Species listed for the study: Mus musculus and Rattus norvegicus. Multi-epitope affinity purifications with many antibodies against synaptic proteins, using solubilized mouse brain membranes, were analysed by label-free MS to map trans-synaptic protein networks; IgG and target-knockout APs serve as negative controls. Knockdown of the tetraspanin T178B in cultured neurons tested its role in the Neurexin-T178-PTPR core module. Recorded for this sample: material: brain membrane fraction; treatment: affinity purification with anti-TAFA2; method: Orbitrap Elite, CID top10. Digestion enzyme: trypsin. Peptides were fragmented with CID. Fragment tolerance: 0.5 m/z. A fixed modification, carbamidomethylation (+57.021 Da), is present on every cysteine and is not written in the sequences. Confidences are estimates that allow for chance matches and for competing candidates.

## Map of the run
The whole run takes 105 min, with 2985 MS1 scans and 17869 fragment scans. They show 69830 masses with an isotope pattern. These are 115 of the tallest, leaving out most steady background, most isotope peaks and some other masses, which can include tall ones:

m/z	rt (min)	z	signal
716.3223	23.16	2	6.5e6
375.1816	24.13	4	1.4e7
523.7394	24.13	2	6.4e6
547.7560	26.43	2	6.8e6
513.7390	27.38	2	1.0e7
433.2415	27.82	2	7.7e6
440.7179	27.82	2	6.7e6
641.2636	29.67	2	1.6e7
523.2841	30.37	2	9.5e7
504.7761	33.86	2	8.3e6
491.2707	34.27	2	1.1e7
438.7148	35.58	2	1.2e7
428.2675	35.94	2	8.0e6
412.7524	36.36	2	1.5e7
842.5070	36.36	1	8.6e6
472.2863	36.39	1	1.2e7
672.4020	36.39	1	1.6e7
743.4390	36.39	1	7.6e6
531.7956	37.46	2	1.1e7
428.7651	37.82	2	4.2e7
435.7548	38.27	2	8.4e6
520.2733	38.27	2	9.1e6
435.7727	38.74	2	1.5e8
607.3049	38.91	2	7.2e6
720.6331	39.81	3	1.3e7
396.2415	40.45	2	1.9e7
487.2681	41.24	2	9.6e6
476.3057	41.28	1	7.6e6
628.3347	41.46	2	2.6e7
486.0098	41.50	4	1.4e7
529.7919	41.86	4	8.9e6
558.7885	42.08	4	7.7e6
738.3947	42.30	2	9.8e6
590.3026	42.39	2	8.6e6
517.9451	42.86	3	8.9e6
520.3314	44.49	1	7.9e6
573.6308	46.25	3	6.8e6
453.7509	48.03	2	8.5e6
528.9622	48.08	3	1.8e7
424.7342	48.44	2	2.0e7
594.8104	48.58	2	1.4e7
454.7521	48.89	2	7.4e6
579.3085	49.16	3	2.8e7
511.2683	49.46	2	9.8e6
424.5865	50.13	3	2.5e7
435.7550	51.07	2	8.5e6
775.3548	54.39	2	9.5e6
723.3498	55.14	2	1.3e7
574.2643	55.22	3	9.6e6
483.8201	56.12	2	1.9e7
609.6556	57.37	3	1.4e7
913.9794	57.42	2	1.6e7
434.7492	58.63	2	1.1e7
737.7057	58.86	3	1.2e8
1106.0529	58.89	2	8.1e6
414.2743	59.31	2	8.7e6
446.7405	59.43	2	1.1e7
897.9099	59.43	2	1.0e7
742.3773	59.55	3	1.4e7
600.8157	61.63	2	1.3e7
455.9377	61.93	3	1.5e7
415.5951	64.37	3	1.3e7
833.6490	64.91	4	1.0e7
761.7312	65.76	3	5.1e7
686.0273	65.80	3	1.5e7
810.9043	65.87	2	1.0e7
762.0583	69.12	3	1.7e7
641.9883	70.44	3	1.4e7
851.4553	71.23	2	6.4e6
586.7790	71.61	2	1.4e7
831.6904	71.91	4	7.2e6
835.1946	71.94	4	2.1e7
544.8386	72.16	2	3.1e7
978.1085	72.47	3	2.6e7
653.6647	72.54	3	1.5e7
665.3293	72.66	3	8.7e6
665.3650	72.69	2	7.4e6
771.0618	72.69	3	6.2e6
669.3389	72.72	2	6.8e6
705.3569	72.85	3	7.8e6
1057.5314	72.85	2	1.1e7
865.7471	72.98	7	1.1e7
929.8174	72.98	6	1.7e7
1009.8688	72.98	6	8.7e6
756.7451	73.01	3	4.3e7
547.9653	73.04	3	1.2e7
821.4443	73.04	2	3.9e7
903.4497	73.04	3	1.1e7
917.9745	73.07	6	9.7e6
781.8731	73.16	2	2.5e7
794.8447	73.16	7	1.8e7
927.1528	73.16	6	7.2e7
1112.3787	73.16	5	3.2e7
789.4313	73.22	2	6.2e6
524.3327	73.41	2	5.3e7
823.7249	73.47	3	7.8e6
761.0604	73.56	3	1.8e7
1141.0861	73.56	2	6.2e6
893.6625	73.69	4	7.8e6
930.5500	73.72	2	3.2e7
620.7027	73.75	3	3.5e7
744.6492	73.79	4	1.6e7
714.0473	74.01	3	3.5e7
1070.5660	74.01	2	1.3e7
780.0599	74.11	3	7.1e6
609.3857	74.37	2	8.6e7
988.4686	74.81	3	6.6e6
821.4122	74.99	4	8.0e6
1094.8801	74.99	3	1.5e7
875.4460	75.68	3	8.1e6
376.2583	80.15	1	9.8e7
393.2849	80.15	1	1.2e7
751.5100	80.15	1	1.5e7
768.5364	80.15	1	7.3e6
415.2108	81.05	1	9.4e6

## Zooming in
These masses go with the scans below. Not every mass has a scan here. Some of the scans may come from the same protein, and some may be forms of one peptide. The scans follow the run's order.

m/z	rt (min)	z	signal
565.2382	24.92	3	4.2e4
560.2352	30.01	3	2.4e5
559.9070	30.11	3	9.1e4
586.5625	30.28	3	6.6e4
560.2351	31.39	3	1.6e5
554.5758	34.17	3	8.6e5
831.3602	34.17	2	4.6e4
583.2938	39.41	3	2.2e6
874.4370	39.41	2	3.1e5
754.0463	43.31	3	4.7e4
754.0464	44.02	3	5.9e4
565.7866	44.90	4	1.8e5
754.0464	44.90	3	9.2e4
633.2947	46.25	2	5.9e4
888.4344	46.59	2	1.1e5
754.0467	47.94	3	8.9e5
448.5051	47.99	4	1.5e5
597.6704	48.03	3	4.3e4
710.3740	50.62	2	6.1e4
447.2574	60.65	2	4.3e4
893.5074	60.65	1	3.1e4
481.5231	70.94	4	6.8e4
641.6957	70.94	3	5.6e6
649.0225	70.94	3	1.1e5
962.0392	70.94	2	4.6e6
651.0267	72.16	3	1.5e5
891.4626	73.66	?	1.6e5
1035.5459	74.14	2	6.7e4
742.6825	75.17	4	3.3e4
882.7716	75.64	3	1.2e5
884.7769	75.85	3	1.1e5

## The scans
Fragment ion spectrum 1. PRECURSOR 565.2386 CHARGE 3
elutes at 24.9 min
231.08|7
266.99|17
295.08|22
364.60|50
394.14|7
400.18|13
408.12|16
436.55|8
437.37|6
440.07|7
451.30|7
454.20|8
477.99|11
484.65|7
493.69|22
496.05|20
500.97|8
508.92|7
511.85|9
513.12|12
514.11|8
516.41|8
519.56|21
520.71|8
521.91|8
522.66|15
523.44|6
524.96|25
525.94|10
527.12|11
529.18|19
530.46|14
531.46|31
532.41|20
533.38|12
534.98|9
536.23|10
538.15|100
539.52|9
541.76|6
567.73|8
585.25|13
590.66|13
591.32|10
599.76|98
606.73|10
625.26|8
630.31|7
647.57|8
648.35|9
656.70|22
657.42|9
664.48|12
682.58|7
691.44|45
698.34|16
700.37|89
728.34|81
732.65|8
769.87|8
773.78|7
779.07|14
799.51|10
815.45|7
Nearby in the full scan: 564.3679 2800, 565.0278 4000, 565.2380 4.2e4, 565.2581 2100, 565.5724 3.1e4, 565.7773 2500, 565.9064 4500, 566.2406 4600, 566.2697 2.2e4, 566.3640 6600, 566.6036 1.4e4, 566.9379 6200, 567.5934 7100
Peptide call: M[+15.9949]FSNPDNGSPAM[+15.9949]THR
Confidence in the match: almost certain, 99%
From: Electrogenic sodium bicarbonate cotransporter 1 (Slc4a4, O88343)
Marked peaks: 295.08 b2; 364.60 y6^2+; 408.12 y7^2+; 440.07 b8^2+; 493.69 y9^2+; 496.05 b4; 567.73 b11^2+; 599.76 y11^2+; 656.70 y12^2+; 700.37 y13^2+; 728.34 y6; 773.78 y14^2+; 815.45 y7

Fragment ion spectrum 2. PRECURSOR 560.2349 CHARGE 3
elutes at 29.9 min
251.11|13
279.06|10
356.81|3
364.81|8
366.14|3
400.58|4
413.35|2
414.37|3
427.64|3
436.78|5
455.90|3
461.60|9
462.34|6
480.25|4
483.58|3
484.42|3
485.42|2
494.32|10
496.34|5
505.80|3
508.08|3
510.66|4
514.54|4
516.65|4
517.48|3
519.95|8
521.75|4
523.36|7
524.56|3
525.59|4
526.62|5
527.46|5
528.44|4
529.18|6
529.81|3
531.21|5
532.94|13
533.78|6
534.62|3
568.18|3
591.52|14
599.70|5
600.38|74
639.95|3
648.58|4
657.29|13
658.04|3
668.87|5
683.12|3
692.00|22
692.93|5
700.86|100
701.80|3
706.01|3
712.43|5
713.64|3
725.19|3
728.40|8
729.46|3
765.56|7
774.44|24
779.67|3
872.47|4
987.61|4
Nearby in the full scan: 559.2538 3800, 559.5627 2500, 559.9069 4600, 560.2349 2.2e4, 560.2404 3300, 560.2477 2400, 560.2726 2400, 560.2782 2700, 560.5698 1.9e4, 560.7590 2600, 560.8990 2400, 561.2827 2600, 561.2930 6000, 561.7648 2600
Compared with scan 1, this peptide measures about 15.01 Da lighter. Shared peaks include that scan's y6, y6^2+ and y13^2+.
Peptide call: MFSNPDN[+0.9840]GSPAM[+15.9949]THR
Confidence in the match: highly likely, 95%
From: Electrogenic sodium bicarbonate cotransporter 1 (Slc4a4, O88343)
Marked peaks: 251.11 a2; 279.06 b2; 364.81 y6^2+; 366.14 b3; 436.78 y8^2+; 461.60 y13-H2O^3+; 480.25 b4; 494.32 y9^2+; 591.52 y11-H2O^2+ or y11-NH3^2+; 600.38 y11^2+; 657.29 y12^2+; 692.00 y13-H2O^2+ or b6; 700.86 y13^2+; 728.40 y6; 729.46 y6 M+1; 774.44 y14^2+; 872.47 y8

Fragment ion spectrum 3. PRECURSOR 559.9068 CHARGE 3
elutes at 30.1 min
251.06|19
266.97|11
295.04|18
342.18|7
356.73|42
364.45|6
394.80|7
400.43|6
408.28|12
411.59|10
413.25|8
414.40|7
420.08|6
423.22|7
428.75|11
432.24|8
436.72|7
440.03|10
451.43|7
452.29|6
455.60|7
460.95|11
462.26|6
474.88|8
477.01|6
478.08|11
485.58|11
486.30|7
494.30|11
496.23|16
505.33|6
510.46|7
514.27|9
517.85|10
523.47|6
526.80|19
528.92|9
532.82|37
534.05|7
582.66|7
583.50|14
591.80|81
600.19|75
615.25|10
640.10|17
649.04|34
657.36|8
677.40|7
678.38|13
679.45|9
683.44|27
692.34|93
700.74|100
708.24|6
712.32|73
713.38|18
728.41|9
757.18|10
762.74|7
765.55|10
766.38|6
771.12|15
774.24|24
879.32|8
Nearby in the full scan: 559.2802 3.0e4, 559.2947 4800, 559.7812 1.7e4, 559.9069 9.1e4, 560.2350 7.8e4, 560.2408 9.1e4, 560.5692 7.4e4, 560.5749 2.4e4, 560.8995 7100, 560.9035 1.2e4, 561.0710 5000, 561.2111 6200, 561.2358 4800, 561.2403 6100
Against scan 1, the neutral mass is about 16.00 Da lighter. The peaks in common include scan 1's b2, b4 and b8^2+. Shifted by that mass, divided by the ion's charge: scan 1's y6 to 712.32, y7^2+ to 400.43, y9^2+ to 485.58, y11^2+ to 591.80, y12^2+ to 649.04.
Peptide call: M[+15.9949]FSNPDNGSPAMTHR
Confidence in the match: almost certain, 99%
From: Electrogenic sodium bicarbonate cotransporter 1 (Slc4a4, O88343)
Marked peaks: 295.04 b2; 356.73 y6^2+ or y10-H2O^3+; 400.43 y7^2+; 411.59 b7^2+; 413.25 y3; 428.75 y8^2+; 440.03 b8^2+; 478.08 b4-H2O; 485.58 y9^2+; 496.23 b4; 591.80 y11^2+; 615.25 y5; 649.04 y12^2+; 692.34 y13^2+; 708.24 b6; 712.32 y6; 713.38 y6 M+1; 879.32 b8

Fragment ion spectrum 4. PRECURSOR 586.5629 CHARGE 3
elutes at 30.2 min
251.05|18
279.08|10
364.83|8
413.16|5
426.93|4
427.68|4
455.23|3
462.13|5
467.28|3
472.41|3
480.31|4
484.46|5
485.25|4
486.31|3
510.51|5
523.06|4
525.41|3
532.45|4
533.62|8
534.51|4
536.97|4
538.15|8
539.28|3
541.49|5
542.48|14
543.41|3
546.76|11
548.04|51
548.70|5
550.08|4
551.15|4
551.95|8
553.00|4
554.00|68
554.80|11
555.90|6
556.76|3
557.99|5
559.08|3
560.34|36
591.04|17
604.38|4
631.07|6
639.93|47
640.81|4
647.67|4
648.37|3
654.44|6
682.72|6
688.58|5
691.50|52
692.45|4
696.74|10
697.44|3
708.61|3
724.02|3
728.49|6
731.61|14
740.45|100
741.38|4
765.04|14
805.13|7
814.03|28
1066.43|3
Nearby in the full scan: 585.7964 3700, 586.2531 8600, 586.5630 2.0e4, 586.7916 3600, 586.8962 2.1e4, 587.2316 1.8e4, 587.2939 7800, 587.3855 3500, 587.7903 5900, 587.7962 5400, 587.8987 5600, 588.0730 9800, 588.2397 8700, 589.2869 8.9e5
Compared with scan 2, this peptide measures about 78.98 Da heavier. Shared peaks include scan 2's b2, b4, y6 and y6^2+. Moved by the same mass, divided by the ion's charge: that scan's y11^2+ to 639.93, y12^2+ to 696.74, y13^2+ to 740.45, y14^2+ to 814.03.
Peptide call: MFSNPDNGS[+79.9663]PAM[+15.9949]THR
Confidence in the match: highly likely, 90%
From: Electrogenic sodium bicarbonate cotransporter 1 (Slc4a4, O88343)
Marked peaks: 251.05 a2; 279.08 b2; 364.83 y6^2+; 413.16 y3; 427.68 y8-H3PO4^2+; 480.31 b4; 542.48 y10-H3PO4^2+; 554.00 precursor-H3PO4^3+; 560.34 y4; 639.93 y11^2+; 691.50 y13-H3PO4^2+; 696.74 y12^2+; 728.49 y6; 731.61 y13-H2O^2+ or y13-NH3^2+; 740.45 y13^2+; 765.04 y14-H3PO4^2+; 814.03 y14^2+; 1066.43 y9

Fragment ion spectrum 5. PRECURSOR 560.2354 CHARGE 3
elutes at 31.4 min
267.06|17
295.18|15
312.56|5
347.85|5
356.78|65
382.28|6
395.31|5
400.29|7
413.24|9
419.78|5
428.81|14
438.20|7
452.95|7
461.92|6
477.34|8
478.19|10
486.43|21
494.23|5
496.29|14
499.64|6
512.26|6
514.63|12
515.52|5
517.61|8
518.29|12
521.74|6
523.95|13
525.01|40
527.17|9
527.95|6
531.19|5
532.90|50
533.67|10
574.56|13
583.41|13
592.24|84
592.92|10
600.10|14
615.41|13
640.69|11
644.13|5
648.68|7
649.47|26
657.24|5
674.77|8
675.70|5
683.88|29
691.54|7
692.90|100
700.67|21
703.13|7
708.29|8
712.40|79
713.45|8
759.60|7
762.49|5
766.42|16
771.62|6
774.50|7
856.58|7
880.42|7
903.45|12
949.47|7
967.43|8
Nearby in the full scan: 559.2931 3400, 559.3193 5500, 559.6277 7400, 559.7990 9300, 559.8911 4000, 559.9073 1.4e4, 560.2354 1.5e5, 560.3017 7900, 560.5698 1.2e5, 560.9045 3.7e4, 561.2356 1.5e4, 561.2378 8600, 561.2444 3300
Against scan 3, this peptide measures about 0.99 Da heavier. Recurring here: that scan's b6, y3, y5, y6, y7^2+, y8^2+, y11^2+ and y12^2+.
Peptide call: M[+15.9949]FSNPDN[+0.9840]GSPAMTHR
Confidence in the match: almost certain, 98%
From: Electrogenic sodium bicarbonate cotransporter 1 (Slc4a4, O88343)
Marked peaks: 295.18 b2; 356.78 y6^2+; 382.28 b3; 400.29 y7^2+; 413.24 y3; 428.81 y8^2+; 477.34 y9-H2O^2+; 478.19 b4-H2O; 486.43 y9^2+; 496.29 b4; 523.95 b10-H2O^2+; 532.90 b10^2+; 583.41 y11-H2O^2+; 592.24 y11^2+; 615.41 y5; 649.47 y12^2+; 692.90 y13^2+; 708.29 b6; 712.40 y6; 713.45 y6 M+1; 766.42 y14^2+; 856.58 y8; 880.42 b8; 967.43 b9

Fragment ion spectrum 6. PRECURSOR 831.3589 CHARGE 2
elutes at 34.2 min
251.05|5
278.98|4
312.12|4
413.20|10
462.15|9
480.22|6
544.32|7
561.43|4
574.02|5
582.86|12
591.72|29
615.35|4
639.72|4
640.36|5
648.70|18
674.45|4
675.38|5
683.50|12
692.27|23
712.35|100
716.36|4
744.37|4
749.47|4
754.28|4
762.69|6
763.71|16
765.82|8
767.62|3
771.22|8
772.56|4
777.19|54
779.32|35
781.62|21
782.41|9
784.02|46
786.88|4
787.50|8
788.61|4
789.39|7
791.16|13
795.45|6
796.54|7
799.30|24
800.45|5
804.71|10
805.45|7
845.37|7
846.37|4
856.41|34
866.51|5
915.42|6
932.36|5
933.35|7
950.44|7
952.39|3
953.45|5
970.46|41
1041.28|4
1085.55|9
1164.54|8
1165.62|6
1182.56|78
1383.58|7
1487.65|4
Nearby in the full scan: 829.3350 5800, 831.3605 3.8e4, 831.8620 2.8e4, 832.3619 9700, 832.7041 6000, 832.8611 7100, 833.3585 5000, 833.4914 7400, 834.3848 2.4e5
Compared with scan 3, this peptide measures about 16.00 Da lighter. Shared peaks include that scan's y3, y5, y6, y11^2+ and y12^2+. Moved by the same mass: scan 3's b2 to 278.98, b4 to 480.22, b6 to 692.27.
Peptide call: MFSNPDNGSPAMTHR
Confidence in the match: almost certain, 99%
From: Electrogenic sodium bicarbonate cotransporter 1 (Slc4a4, O88343)
Marked peaks: 251.05 a2; 278.98 b2; 312.12 y2; 413.20 y3; 462.15 b4-H2O; 480.22 b4; 544.32 y4; 582.86 y11-H2O^2+; 591.72 y11^2+; 615.35 y5; 648.70 y12^2+; 675.38 b6-NH3; 683.50 y13-H2O^2+; 692.27 b6; 712.35 y6; 765.82 y14^2+; 789.39 b7-NH3; 799.30 y7; 800.45 y7 M+1; 845.37 b8-H2O; 856.41 y8; 932.36 b9-H2O; 933.35 b9-NH3; 950.44 b9; 952.39 y9-H2O; 953.45 y9-NH3; 970.46 y9; 1085.55 y10; 1164.54 y11-H2O; 1165.62 y11-H2O M+1; 1182.56 y11; 1383.58 y13; 1487.65 b14

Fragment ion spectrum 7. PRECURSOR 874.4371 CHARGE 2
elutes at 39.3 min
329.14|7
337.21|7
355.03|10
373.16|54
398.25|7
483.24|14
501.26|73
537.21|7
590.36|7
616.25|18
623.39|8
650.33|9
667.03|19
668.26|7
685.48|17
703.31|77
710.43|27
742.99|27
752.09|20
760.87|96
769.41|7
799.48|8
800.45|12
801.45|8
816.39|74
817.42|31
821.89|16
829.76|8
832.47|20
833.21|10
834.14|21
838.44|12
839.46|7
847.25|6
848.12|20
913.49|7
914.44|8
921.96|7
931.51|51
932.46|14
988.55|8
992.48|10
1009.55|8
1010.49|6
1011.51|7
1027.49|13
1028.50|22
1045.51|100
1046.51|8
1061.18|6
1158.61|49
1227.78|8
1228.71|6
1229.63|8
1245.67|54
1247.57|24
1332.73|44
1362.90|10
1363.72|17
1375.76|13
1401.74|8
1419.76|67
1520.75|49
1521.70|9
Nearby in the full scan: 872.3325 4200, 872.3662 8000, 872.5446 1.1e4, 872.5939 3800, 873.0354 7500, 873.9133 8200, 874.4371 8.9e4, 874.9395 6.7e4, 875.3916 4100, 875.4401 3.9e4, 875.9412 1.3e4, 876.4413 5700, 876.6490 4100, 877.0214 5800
Peptide call: NLTSSSLNDISDKPEK
Confidence in the match: almost certain, 99%
From: Electrogenic sodium bicarbonate cotransporter 1 (Slc4a4, O88343)
Marked peaks: 329.14 b3; 373.16 y3; 398.25 b4-H2O; 483.24 y4-H2O; 501.26 y4; 590.36 b6; 616.25 y5; 623.39 y11^2+; 667.03 y12^2+; 685.48 b7-H2O or y6-H2O; 703.31 y6 or b7; 710.43 y13^2+; 752.09 y14-H2O^2+; 760.87 y14^2+; 799.48 b8-H2O or y7-NH3; 800.45 b8-NH3; 816.39 y7; 913.49 y8-H2O; 914.44 b9-H2O or y8-NH3; 931.51 y8; 932.46 b9; 1027.49 b10-H2O or y9-H2O; 1028.50 b10-NH3 or y9-NH3; 1045.51 y9; 1046.51 y9 M+1; 1158.61 y10; 1229.63 b12-H2O; 1245.67 y11; 1247.57 b12; 1332.73 y12; 1375.76 b13; 1401.74 y13-H2O; 1419.76 y13; 1520.75 y14; 1521.70 y14 M+1

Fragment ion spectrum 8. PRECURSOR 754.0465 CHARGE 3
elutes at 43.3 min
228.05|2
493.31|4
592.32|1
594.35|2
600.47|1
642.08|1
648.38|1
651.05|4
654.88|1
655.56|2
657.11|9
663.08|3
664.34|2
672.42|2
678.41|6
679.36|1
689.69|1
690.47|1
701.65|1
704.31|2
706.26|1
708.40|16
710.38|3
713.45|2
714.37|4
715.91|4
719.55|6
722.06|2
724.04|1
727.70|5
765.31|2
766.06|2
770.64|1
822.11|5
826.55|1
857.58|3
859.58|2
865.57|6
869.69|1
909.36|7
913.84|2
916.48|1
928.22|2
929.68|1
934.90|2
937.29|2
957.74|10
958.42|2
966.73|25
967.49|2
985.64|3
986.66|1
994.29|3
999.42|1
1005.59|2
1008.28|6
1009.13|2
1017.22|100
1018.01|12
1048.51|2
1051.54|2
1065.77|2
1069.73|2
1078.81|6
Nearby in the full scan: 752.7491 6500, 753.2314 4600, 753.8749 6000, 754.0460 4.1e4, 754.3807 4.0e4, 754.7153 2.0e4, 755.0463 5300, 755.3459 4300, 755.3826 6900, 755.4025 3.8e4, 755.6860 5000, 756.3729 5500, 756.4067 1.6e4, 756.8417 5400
Peptide call: NLTS[+27.9949]SSLNDISDKPEKDQLK
Confidence in the match: about even, 60%
Next best: NLTSS[+27.9949]SLNDISDKPEKDQLK [less likely, 20%]; another sequence or form [less likely, 20%]
The peaks do not settle the modification site.
From: Electrogenic sodium bicarbonate cotransporter 1 (Slc4a4, O88343), if the peptide is right
Marked peaks, taking the likeliest candidate: 493.31 y8^2+; 651.05 y11^2+; 708.40 y12^2+; 713.45 b7-H2O; 714.37 b7-NH3; 765.31 y13^2+; 822.11 y14^2+; 857.58 y7; 865.57 y15^2+; 957.74 y17-H2O^2+; 966.73 y17^2+; 985.64 y8; 986.66 y8 M+1; 1017.22 y18^2+; 1048.51 b19-H2O^2+

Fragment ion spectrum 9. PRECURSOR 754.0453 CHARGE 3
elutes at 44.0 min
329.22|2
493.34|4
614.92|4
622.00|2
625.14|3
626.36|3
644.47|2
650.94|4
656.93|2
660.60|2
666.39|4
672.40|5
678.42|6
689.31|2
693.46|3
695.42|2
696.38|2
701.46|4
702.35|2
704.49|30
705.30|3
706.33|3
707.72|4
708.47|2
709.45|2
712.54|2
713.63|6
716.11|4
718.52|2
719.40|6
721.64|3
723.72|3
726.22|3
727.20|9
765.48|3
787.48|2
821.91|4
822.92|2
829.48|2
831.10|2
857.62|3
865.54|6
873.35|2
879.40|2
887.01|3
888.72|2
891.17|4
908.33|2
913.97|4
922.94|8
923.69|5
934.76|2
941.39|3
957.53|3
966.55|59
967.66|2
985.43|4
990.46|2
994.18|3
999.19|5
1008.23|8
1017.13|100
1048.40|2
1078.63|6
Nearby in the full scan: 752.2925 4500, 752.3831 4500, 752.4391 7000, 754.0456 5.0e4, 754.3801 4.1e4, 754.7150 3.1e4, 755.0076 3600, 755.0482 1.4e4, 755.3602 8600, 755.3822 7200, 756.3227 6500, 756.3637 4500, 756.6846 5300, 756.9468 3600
Against scan 7, the neutral mass is about 512.25 Da heavier. Shared peaks include scan 7's b3. Moved by the same mass, divided by the ion's charge: that scan's y12^2+ to 922.94 (y16^2+ here), y13^2+ to 966.55 (y17^2+ here), y14^2+ to 1017.13 (y18^2+ here).
Peptide call: NLTSS[+27.9949]SLNDISDKPEKDQLK
Confidence in the match: more likely than not, 65%
Next best: NLTSSS[+27.9949]LNDISDKPEKDQLK [less likely, 15%]; NLTS[+27.9949]SSLNDISDKPEKDQLK [less likely, 5%]
The peaks do not settle the modification site.
From: Electrogenic sodium bicarbonate cotransporter 1 (Slc4a4, O88343)
Marked peaks, taking the likeliest candidate: 329.22 b3; 650.94 y11^2+; 765.48 y13^2+; 821.91 y14^2+; 857.62 y7; 865.54 y15^2+; 922.94 y16^2+; 966.55 y17^2+; 985.43 y8; 1008.23 y18-H2O^2+; 1017.13 y18^2+

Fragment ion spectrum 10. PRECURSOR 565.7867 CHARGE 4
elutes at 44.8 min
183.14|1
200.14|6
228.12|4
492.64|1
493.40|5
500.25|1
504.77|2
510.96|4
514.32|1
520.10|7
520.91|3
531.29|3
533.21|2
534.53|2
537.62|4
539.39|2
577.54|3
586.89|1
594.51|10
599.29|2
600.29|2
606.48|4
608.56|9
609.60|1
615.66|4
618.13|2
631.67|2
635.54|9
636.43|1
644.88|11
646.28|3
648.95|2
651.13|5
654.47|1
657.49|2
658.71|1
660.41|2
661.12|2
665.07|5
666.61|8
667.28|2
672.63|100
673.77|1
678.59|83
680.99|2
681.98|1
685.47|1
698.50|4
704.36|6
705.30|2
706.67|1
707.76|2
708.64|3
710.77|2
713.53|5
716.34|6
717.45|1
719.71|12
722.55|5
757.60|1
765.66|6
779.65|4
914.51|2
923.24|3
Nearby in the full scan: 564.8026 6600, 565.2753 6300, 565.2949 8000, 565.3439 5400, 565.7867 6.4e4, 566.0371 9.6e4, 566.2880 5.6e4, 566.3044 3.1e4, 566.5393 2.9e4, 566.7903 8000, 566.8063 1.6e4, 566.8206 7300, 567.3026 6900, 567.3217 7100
Peptide call: [+27.9949]-NLTSSSLNDISDKPEKDQLK
Confidence in the match: less likely, 30%
Next best: NLTSS[+27.9949]SLNDISDKPEKDQLK [less likely, 30%]; NLTS[+27.9949]SSLNDISDKPEKDQLK [less likely, 15%]; NLT[+27.9949]SSSLNDISDKPEKDQLK [less likely, 10%]; another sequence or form [less likely, 15%]
The peaks do not settle the modification site.
From: Electrogenic sodium bicarbonate cotransporter 1 (Slc4a4, O88343)
Marked peaks, taking the likeliest candidate: 228.12 a2; 531.29 b5; 594.51 y10^2+; 635.54 y17^3+; 651.13 y11^2+; 708.64 y12^2+; 765.66 y13^2+

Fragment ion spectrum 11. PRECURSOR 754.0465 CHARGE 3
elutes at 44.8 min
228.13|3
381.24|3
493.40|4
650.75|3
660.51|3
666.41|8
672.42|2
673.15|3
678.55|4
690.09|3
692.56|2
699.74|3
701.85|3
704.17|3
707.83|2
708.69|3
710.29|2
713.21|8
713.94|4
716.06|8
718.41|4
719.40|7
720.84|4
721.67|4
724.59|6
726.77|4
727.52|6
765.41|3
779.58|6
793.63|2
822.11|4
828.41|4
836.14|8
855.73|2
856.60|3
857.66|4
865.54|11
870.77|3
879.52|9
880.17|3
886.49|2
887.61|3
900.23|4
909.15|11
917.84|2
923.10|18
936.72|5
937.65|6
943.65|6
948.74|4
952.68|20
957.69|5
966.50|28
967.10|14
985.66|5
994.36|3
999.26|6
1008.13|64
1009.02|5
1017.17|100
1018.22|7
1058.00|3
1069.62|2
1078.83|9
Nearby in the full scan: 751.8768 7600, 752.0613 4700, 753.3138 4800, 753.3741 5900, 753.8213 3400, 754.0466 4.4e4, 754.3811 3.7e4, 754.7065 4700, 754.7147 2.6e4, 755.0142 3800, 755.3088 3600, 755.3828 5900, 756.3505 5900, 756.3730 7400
Peptide call: NLTSS[+27.9949]SLNDISDKPEKDQLK
Confidence in the match: about even, 45%
Next best: NLTS[+27.9949]SSLNDISDKPEKDQLK [less likely, 20%]; NLTSSS[+27.9949]LNDISDKPEKDQLK [less likely, 15%]; NLT[+27.9949]SSSLNDISDKPEKDQLK [less likely, 5%]
The peaks do not settle the modification site.
From: Electrogenic sodium bicarbonate cotransporter 1 (Slc4a4, O88343)
Marked peaks, taking the likeliest candidate: 228.13 b2; 716.06 y19^3+; 765.41 y13^2+; 822.11 y14^2+; 828.41 b8-NH3; 865.54 y15^2+; 879.52 b16^2+; 923.10 y16^2+; 966.50 y17^2+; 985.66 y8; 1008.13 y18-H2O^2+; 1017.17 y18^2+

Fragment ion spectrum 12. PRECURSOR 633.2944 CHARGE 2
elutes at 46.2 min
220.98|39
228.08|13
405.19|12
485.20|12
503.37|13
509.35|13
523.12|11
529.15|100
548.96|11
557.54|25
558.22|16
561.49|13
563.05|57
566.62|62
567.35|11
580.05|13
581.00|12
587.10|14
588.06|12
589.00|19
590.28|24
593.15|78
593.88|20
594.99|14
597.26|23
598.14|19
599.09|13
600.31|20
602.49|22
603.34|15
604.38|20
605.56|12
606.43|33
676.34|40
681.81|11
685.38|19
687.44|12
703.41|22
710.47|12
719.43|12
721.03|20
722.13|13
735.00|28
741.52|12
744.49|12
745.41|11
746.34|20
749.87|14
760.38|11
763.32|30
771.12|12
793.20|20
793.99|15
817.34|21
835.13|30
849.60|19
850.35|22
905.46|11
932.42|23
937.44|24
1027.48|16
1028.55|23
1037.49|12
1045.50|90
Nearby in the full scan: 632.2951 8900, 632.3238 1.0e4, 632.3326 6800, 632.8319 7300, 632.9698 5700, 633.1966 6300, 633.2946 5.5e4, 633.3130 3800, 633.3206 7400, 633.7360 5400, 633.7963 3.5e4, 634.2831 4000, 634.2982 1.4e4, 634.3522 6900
Compared with scan 7, the neutral mass is about 482.29 Da lighter. Recurring here: scan 7's b6 and b9. Shifted by that mass: that scan's y9 to 563.05 (y5 here), y10 to 676.34 (y6 here), y11 to 763.32 (y7 here), y12 to 850.35 (y8 here), y13 to 937.44 (y9 here).
Peptide call: NLTSSSLNDISD
Confidence in the match: almost certain, 99%
From: Electrogenic sodium bicarbonate cotransporter 1 (Slc4a4, O88343)
Marked peaks: 220.98 y2; 228.08 b2; 485.20 b5-H2O; 503.37 b5; 563.05 y5; 590.28 b6; 676.34 y6; 685.38 b7-H2O; 703.41 b7; 746.34 y7-NH3; 763.32 y7; 817.34 b8; 850.35 y8; 932.42 b9; 937.44 y9; 1027.48 b10-H2O; 1045.50 b10

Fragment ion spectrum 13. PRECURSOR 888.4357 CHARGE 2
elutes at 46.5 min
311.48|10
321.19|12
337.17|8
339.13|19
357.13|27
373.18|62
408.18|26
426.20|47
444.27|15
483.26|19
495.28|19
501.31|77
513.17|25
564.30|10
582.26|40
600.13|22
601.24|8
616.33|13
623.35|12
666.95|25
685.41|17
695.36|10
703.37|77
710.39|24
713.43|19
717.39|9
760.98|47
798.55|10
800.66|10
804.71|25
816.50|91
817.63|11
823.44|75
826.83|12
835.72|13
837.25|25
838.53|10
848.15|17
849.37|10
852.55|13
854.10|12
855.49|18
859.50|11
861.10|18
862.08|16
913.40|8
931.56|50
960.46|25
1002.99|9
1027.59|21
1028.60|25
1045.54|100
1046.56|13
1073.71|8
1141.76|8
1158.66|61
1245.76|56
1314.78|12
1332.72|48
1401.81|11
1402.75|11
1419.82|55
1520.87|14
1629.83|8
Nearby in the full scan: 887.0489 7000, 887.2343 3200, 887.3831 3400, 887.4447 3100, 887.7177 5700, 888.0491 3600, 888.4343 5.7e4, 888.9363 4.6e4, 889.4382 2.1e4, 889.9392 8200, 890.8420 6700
Against scan 7, the neutral mass is about 28.00 Da heavier. Shared peaks include scan 7's y11, y11^2+, y12, y12^2+, y13, y13^2+, y14 and y14^2+. Moved by the same mass: that scan's b3 to 357.13, b9 to 960.46.
Peptide call: [+27.9949]-NLTSSSLNDISDKPEK
Confidence in the match: highly likely, 90%
From: Electrogenic sodium bicarbonate cotransporter 1 (Slc4a4, O88343)
Marked peaks: 339.13 b3-H2O; 357.13 b3; 373.18 y3; 426.20 b4-H2O; 444.27 b4; 483.26 y4-H2O; 501.31 y4; 513.17 b5-H2O; 616.33 y5; 623.35 y11^2+; 666.95 y12^2+; 685.41 y6-H2O; 703.37 y6; 710.39 y13^2+; 713.43 b7-H2O; 760.98 y14^2+; 798.55 y7-H2O; 816.50 y7; 913.40 y8-H2O; 931.56 y8; 960.46 b9; 1027.59 y9-H2O; 1045.54 y9; 1046.56 y9 M+1; 1158.66 y10; 1245.76 y11; 1332.72 y12; 1402.75 y13-NH3; 1419.82 y13; 1520.87 y14; 1629.83 b15

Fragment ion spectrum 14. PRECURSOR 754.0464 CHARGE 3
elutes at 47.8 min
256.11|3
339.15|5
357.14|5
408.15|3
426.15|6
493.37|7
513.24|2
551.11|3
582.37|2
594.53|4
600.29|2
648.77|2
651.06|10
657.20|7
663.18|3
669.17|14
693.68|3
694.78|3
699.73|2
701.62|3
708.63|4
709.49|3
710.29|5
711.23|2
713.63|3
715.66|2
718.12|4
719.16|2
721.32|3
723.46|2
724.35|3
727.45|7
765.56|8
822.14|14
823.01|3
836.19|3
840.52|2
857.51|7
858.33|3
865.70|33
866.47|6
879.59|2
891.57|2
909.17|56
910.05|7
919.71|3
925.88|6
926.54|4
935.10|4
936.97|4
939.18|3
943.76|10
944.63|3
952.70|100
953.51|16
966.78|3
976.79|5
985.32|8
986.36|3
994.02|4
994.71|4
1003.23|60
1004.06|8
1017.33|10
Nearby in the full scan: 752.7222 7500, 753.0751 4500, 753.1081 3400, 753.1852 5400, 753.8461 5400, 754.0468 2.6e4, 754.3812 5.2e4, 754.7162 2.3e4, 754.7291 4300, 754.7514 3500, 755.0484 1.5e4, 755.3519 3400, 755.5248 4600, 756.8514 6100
Compared with scan 13, the neutral mass is about 484.26 Da heavier. The peaks in common include scan 13's b3. Shifted by that mass, divided by the ion's charge: scan 13's y3 to 857.51 (y7 here), y11^2+ to 865.70 (y15^2+ here), y12^2+ to 909.17 (y16^2+ here), y13^2+ to 952.70 (y17^2+ here), y14^2+ to 1003.23 (y18^2+ here).
Peptide call: [+27.9949]-NLTSSSLNDISDKPEKDQLK
Confidence in the match: highly likely, 90%
From: Electrogenic sodium bicarbonate cotransporter 1 (Slc4a4, O88343)
Marked peaks: 256.11 b2; 339.15 b3-H2O; 357.14 b3; 513.24 b5-H2O; 651.06 y11^2+; 669.17 y18^3+; 765.56 y13^2+; 822.14 y14^2+; 857.51 y7; 858.33 y7 M+1; 865.70 y15^2+; 909.17 y16^2+; 943.76 y17-H2O^2+ or y17-NH3^2+; 952.70 y17^2+; 1003.23 y18^2+

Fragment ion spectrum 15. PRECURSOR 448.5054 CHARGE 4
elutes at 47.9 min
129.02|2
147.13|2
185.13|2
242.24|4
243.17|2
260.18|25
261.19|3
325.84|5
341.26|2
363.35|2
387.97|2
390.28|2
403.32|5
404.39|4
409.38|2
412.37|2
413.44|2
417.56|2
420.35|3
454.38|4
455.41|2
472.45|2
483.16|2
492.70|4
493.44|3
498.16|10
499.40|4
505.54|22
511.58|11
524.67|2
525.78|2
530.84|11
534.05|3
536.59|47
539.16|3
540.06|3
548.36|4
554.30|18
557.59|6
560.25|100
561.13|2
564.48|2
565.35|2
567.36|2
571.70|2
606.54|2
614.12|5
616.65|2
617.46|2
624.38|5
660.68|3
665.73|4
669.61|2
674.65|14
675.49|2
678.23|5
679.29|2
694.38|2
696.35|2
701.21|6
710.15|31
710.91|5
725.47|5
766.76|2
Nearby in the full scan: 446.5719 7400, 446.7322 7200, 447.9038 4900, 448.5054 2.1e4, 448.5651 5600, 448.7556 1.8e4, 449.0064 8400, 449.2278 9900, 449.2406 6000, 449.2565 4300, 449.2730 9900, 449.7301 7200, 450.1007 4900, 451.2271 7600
Peptide call: IADHQIETGLLKPDLK
Confidence in the match: almost certain, 99%
From: Electrogenic sodium bicarbonate cotransporter 1 (Slc4a4, O88343)
Marked peaks: 185.13 b2; 260.18 y2; 498.16 y13^3+; 505.54 b14-H2O^3+; 511.58 b14^3+; 536.59 y14^3+; 554.30 y15-H2O^3+ or y15-NH3^3+; 560.25 y15^3+; 565.35 b5

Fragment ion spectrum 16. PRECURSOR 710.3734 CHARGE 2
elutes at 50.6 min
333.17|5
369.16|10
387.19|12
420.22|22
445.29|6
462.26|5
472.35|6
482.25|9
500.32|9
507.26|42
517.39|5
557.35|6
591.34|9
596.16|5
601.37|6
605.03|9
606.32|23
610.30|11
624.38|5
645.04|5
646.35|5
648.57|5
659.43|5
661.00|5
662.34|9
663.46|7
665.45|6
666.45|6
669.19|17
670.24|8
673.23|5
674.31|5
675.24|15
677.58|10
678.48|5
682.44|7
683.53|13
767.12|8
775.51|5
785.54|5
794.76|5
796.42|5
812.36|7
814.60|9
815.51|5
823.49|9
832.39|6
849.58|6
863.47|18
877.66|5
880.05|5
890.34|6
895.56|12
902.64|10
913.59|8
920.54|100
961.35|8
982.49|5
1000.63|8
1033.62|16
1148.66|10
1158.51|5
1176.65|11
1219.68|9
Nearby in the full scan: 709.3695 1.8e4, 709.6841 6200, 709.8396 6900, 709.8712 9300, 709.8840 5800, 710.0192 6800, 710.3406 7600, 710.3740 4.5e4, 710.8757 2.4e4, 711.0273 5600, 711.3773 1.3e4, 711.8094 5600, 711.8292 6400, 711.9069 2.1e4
Peptide call: SLADIGK[+27.9949]TVSSASR
Confidence in the match: about even, 60%
Next best: SLADIGKT[+27.9949]VSSASR [less likely, 30%]
The peaks do not settle the modification site.
From: Electrogenic sodium bicarbonate cotransporter 1 (Slc4a4, O88343)
Marked peaks, taking the likeliest candidate: 333.17 y3; 369.16 b4-H2O; 387.19 b4; 420.22 y4; 472.35 a5; 482.25 b5-H2O; 500.32 b5; 507.26 y5; 517.39 y10^2+; 557.35 b6; 606.32 y6; 610.30 y12^2+; 796.42 b8-H2O; 814.60 b8; 815.51 b8 M+1; 863.47 y8; 895.56 b9-H2O; 913.59 b9; 920.54 y9; 982.49 b10-H2O; 1000.63 b10; 1033.62 y10; 1148.66 y11; 1158.51 b12; 1219.68 y12

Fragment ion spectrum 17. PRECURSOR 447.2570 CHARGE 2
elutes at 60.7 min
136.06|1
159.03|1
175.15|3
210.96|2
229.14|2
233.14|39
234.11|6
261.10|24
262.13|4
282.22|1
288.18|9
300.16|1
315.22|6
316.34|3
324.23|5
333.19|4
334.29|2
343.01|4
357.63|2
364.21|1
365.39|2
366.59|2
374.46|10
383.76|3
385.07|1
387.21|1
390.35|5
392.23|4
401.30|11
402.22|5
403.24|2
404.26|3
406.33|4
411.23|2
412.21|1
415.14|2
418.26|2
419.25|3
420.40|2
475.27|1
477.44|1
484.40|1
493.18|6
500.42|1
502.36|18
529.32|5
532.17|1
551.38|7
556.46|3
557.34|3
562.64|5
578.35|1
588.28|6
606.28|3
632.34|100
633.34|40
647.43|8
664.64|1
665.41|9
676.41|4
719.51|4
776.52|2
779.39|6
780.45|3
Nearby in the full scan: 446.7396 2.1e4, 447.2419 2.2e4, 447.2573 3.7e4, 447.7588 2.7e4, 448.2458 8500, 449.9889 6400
Peptide call: [+27.9949]-VTYTLLR
Confidence in the match: highly likely, 85%
Next best: another sequence or form [less likely, 15%]
From: Electrogenic sodium bicarbonate cotransporter 1 (Slc4a4, O88343)
Marked peaks: 175.15 y1; 229.14 b2; 288.18 y2; 333.19 y5^2+; 383.76 y6^2+; 392.23 b3; 401.30 y3; 493.18 b4; 502.36 y4; 588.28 b5-H2O; 606.28 b5; 647.43 y5-H2O; 665.41 y5; 719.51 b6

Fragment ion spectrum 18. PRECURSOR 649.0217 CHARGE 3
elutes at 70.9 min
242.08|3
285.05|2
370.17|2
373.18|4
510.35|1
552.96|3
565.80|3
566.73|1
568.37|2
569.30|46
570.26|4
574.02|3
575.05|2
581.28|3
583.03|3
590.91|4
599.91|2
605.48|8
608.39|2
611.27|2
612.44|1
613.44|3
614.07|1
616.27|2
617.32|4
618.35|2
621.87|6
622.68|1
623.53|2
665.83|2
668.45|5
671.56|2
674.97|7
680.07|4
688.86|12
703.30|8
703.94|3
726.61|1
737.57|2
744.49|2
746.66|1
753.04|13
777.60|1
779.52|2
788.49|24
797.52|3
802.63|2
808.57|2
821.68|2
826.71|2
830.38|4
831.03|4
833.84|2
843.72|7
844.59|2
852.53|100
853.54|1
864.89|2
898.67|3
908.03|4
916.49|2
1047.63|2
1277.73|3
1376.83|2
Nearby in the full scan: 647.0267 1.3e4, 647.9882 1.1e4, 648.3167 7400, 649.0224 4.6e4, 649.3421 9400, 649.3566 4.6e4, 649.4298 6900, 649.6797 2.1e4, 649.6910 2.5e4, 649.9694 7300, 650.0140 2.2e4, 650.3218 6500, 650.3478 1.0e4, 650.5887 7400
Peptide call: unassigned

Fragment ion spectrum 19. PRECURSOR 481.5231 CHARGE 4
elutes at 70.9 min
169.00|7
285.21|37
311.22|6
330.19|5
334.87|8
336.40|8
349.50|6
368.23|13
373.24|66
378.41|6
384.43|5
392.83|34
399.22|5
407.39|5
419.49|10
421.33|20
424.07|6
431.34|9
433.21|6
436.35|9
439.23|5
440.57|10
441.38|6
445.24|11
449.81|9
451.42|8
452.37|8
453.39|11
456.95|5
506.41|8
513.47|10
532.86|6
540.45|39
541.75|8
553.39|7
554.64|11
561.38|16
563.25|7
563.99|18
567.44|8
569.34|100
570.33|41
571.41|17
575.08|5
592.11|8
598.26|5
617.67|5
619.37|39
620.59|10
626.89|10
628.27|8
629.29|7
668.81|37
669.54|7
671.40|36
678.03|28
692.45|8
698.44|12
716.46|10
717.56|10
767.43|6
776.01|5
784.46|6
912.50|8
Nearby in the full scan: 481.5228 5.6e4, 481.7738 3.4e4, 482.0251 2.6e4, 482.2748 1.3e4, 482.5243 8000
Peptide call: LQQAVMLGALTEVPVPTR
Confidence in the match: almost certain, 99%
From: Electrogenic sodium bicarbonate cotransporter 1 (Slc4a4, O88343)
Marked peaks: 285.21 y5^2+; 334.87 y6^2+; 373.24 y3; 392.83 b7^2+; 399.22 y7^2+; 421.33 b8^2+; 449.81 y8^2+; 456.95 b9^2+; 506.41 y9^2+; 513.47 b10^2+; 532.86 y10-H2O^2+; 540.45 b5; 561.38 y11-H2O^2+; 563.99 b11^2+; 569.34 y5; 619.37 b12-H2O^2+; 626.89 y12^2+; 668.81 b13-H2O^2+; 671.40 b6; 678.03 b13^2+; 692.45 y13^2+; 717.56 b14-H2O^2+; 776.01 b15^2+; 784.46 b7; 912.50 b9

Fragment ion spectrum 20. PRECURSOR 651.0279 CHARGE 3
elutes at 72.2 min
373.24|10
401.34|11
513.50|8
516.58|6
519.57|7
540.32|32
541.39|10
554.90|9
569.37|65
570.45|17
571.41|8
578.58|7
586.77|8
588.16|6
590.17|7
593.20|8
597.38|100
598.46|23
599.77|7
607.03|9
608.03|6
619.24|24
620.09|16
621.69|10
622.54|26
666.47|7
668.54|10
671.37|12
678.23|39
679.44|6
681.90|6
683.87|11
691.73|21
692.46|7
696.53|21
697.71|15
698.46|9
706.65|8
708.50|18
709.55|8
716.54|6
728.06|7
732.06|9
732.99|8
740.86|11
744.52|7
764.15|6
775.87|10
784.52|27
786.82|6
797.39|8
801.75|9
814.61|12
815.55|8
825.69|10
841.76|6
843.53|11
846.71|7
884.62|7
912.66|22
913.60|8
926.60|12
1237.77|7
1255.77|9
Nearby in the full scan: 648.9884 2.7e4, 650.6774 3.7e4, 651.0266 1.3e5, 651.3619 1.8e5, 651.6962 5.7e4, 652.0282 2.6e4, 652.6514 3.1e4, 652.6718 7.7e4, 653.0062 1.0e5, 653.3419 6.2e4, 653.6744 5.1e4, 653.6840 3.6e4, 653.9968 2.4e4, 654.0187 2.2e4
Against scan 19, the neutral mass is about 28.00 Da heavier. Shared peaks include that scan's b5, b6, b7, b9, b10^2+ and b13^2+. Shifted by that mass, divided by the ion's charge: scan 19's y3 to 401.34, y5 to 597.38, y13^2+ to 706.65.
Peptide call: LQQAVMLGALTEVPVPT[+27.9949]R
Confidence in the match: more likely than not, 75%
Next best: LQQAVMLGALT[+27.9949]EVPVPTR [less likely, 5%]; another sequence or form [less likely, 20%]
The peaks do not settle the modification site.
From: Electrogenic sodium bicarbonate cotransporter 1 (Slc4a4, O88343)
Marked peaks, taking the likeliest candidate: 401.34 y3; 513.50 b10^2+; 540.32 b5; 541.39 b5 M+1; 554.90 b11-H2O^2+; 597.38 y5; 598.46 y5 M+1; 671.37 b6; 678.23 b13^2+; 696.53 y6; 706.65 y13^2+; 784.52 b7; 846.71 y16-H2O^2+; 912.66 b9; 913.60 b9 M+1; 926.60 y8; 1237.77 b12-H2O; 1255.77 b12

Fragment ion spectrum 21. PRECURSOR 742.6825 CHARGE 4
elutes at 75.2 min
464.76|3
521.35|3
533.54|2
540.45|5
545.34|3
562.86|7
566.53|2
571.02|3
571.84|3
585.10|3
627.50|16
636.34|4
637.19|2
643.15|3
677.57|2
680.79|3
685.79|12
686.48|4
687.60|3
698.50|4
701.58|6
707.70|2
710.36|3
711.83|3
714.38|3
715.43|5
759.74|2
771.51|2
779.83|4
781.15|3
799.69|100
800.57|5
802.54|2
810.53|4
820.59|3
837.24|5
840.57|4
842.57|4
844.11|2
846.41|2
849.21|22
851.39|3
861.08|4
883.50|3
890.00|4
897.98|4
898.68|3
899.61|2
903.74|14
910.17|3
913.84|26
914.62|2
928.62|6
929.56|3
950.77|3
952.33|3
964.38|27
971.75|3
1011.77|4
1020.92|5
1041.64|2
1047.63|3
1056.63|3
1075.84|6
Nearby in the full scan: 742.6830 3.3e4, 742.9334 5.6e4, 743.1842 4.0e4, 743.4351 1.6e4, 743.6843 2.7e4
Peptide call: LQQAVM[+15.9949]LGALTEVPVPTRFLFILLGPK
Confidence in the match: highly likely, 90%
From: Electrogenic sodium bicarbonate cotransporter 1 (Slc4a4, O88343)
Marked peaks: 540.45 b5; 685.79 b13^2+; 799.69 y14^2+; 849.21 y15^2+; 903.74 y25-H2O^3+; 913.84 y16^2+; 928.62 b9; 929.56 b9 M+1; 964.38 y17^2+; 1041.64 b10

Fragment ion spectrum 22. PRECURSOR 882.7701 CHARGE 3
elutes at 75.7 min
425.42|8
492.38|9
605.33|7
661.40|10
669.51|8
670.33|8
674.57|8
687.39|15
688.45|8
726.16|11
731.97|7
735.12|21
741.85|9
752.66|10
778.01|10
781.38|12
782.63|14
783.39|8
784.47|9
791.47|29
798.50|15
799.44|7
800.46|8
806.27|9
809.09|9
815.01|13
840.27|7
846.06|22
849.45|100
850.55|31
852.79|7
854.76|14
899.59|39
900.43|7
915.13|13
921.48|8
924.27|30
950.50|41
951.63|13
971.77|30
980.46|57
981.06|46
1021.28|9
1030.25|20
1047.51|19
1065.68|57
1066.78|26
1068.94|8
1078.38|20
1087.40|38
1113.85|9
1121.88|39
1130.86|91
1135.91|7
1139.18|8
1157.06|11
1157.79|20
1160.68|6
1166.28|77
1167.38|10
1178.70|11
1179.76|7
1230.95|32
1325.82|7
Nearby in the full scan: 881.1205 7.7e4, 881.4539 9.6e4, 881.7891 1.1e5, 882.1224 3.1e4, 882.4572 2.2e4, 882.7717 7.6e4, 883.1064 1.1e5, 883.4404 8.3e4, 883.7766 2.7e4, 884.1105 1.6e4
Peptide call: unknown

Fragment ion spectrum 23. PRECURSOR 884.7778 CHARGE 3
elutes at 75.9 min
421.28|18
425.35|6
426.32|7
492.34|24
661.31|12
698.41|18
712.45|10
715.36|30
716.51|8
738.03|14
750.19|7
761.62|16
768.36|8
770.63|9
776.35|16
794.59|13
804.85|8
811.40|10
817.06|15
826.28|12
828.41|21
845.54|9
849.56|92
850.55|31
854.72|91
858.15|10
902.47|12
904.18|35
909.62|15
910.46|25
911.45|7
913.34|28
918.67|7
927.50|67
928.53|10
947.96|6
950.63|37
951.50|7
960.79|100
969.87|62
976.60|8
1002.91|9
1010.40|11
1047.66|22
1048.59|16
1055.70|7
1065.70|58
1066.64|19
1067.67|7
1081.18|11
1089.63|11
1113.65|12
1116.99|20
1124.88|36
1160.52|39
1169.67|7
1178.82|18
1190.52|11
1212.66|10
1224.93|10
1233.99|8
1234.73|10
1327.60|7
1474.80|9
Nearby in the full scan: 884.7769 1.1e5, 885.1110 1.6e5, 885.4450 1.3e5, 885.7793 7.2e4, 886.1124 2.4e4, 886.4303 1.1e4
Peptide call: DAEAS[+27.9949]NVLVGEVDFLDTPFIAFVR
Confidence in the match: more likely than not, 65%
Next best: [+27.9949]-DAEASNVLVGEVDFLDTPFIAFVR [less likely, 15%]; another sequence or form [less likely, 20%]
The peaks do not settle the modification site.
From: Electrogenic sodium bicarbonate cotransporter 1 (Slc4a4, O88343), if the peptide is right
Marked peaks, taking the likeliest candidate: 421.28 y3; 425.35 y7^2+; 492.34 y4; 698.41 b7-NH3; 715.36 b7; 716.51 b7 M+1; 738.03 b14^2+; 761.62 y13-H2O^2+; 770.63 y13^2+; 794.59 b15^2+; 811.40 b8-NH3; 828.41 b8; 849.56 y7; 850.55 y7 M+1; 854.72 y15-H2O^2+; 902.47 b17^2+; 904.18 y16-H2O^2+; 910.46 b9-NH3; 911.45 b9-NH3 M+1; 913.34 y16^2+; 927.50 b9; 928.53 b9 M+1; 950.63 y8; 951.50 y8 M+1; 960.79 y17-H2O^2+; 969.87 y17^2+; 1047.66 y9-H2O; 1065.70 y9; 1066.64 y9 M+1; 1081.18 b20^2+; 1113.65 b11; 1116.99 b21^2+; 1124.88 y20-H2O^2+; 1178.82 y10; 1190.52 b22^2+; 1212.66 b12; 1233.99 y22^2+; 1327.60 b13; 1474.80 b14

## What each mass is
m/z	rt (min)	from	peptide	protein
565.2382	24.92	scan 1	M[+15.9949]FSNPDNGSPAM[+15.9949]THR	Slc4a4
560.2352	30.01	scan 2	MFSNPDN[+0.9840]GSPAM[+15.9949]THR	Slc4a4
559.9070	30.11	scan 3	M[+15.9949]FSNPDNGSPAMTHR	Slc4a4
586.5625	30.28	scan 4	MFSNPDNGS[+79.9663]PAM[+15.9949]THR	Slc4a4
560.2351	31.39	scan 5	M[+15.9949]FSNPDN[+0.9840]GSPAMTHR	Slc4a4
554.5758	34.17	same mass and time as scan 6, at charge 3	MFSNPDNGSPAMTHR	Slc4a4
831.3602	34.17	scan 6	MFSNPDNGSPAMTHR	Slc4a4
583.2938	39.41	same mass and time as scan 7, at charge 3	NLTSSSLNDISDKPEK	Slc4a4
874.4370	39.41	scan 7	NLTSSSLNDISDKPEK	Slc4a4
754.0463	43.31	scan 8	NLTS[+27.9949]SSLNDISDKPEKDQLK (uncertain)	Slc4a4, if the peptide is right
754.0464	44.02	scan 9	NLTSS[+27.9949]SLNDISDKPEKDQLK (site uncertain)	Slc4a4
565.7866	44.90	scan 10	[+27.9949]-NLTSSSLNDISDKPEKDQLK (site uncertain)	Slc4a4
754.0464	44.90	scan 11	NLTSS[+27.9949]SLNDISDKPEKDQLK (site uncertain)	Slc4a4
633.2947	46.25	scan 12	NLTSSSLNDISD	Slc4a4
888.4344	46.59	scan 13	[+27.9949]-NLTSSSLNDISDKPEK	Slc4a4
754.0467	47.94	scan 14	[+27.9949]-NLTSSSLNDISDKPEKDQLK	Slc4a4
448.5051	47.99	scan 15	IADHQIETGLLKPDLK	Slc4a4
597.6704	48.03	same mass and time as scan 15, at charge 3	IADHQIETGLLKPDLK	Slc4a4
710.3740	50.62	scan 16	SLADIGK[+27.9949]TVSSASR (site uncertain)	Slc4a4
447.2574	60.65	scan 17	[+27.9949]-VTYTLLR	Slc4a4
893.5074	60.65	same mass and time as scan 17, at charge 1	[+27.9949]-VTYTLLR	Slc4a4
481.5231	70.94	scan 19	LQQAVMLGALTEVPVPTR	Slc4a4
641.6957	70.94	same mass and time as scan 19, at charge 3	LQQAVMLGALTEVPVPTR	Slc4a4
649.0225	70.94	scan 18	no label	-
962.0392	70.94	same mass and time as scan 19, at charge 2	LQQAVMLGALTEVPVPTR	Slc4a4
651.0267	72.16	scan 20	LQQAVMLGALTEVPVPT[+27.9949]R (site uncertain)	Slc4a4
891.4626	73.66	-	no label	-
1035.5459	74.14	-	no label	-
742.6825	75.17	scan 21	LQQAVM[+15.9949]LGALTEVPVPTRFLFILLGPK	Slc4a4
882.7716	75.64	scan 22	no label	-
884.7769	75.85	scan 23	DAEAS[+27.9949]NVLVGEVDFLDTPFIAFVR (uncertain)	Slc4a4, if the peptide is right

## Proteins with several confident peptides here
- Scans 1, 2, 3, 4, 5, 6, 7, 9, 10, 11, 12, 13, 14, 15, 16, 17, 19, 20 and 21: 9 peptides of Electrogenic sodium bicarbonate cotransporter 1 (Slc4a4, O88343). These scans cover residues 186-201, 204-210, 223-271 and 305-331 of its 1079 residues. Scans 8 and 23 may belong here too.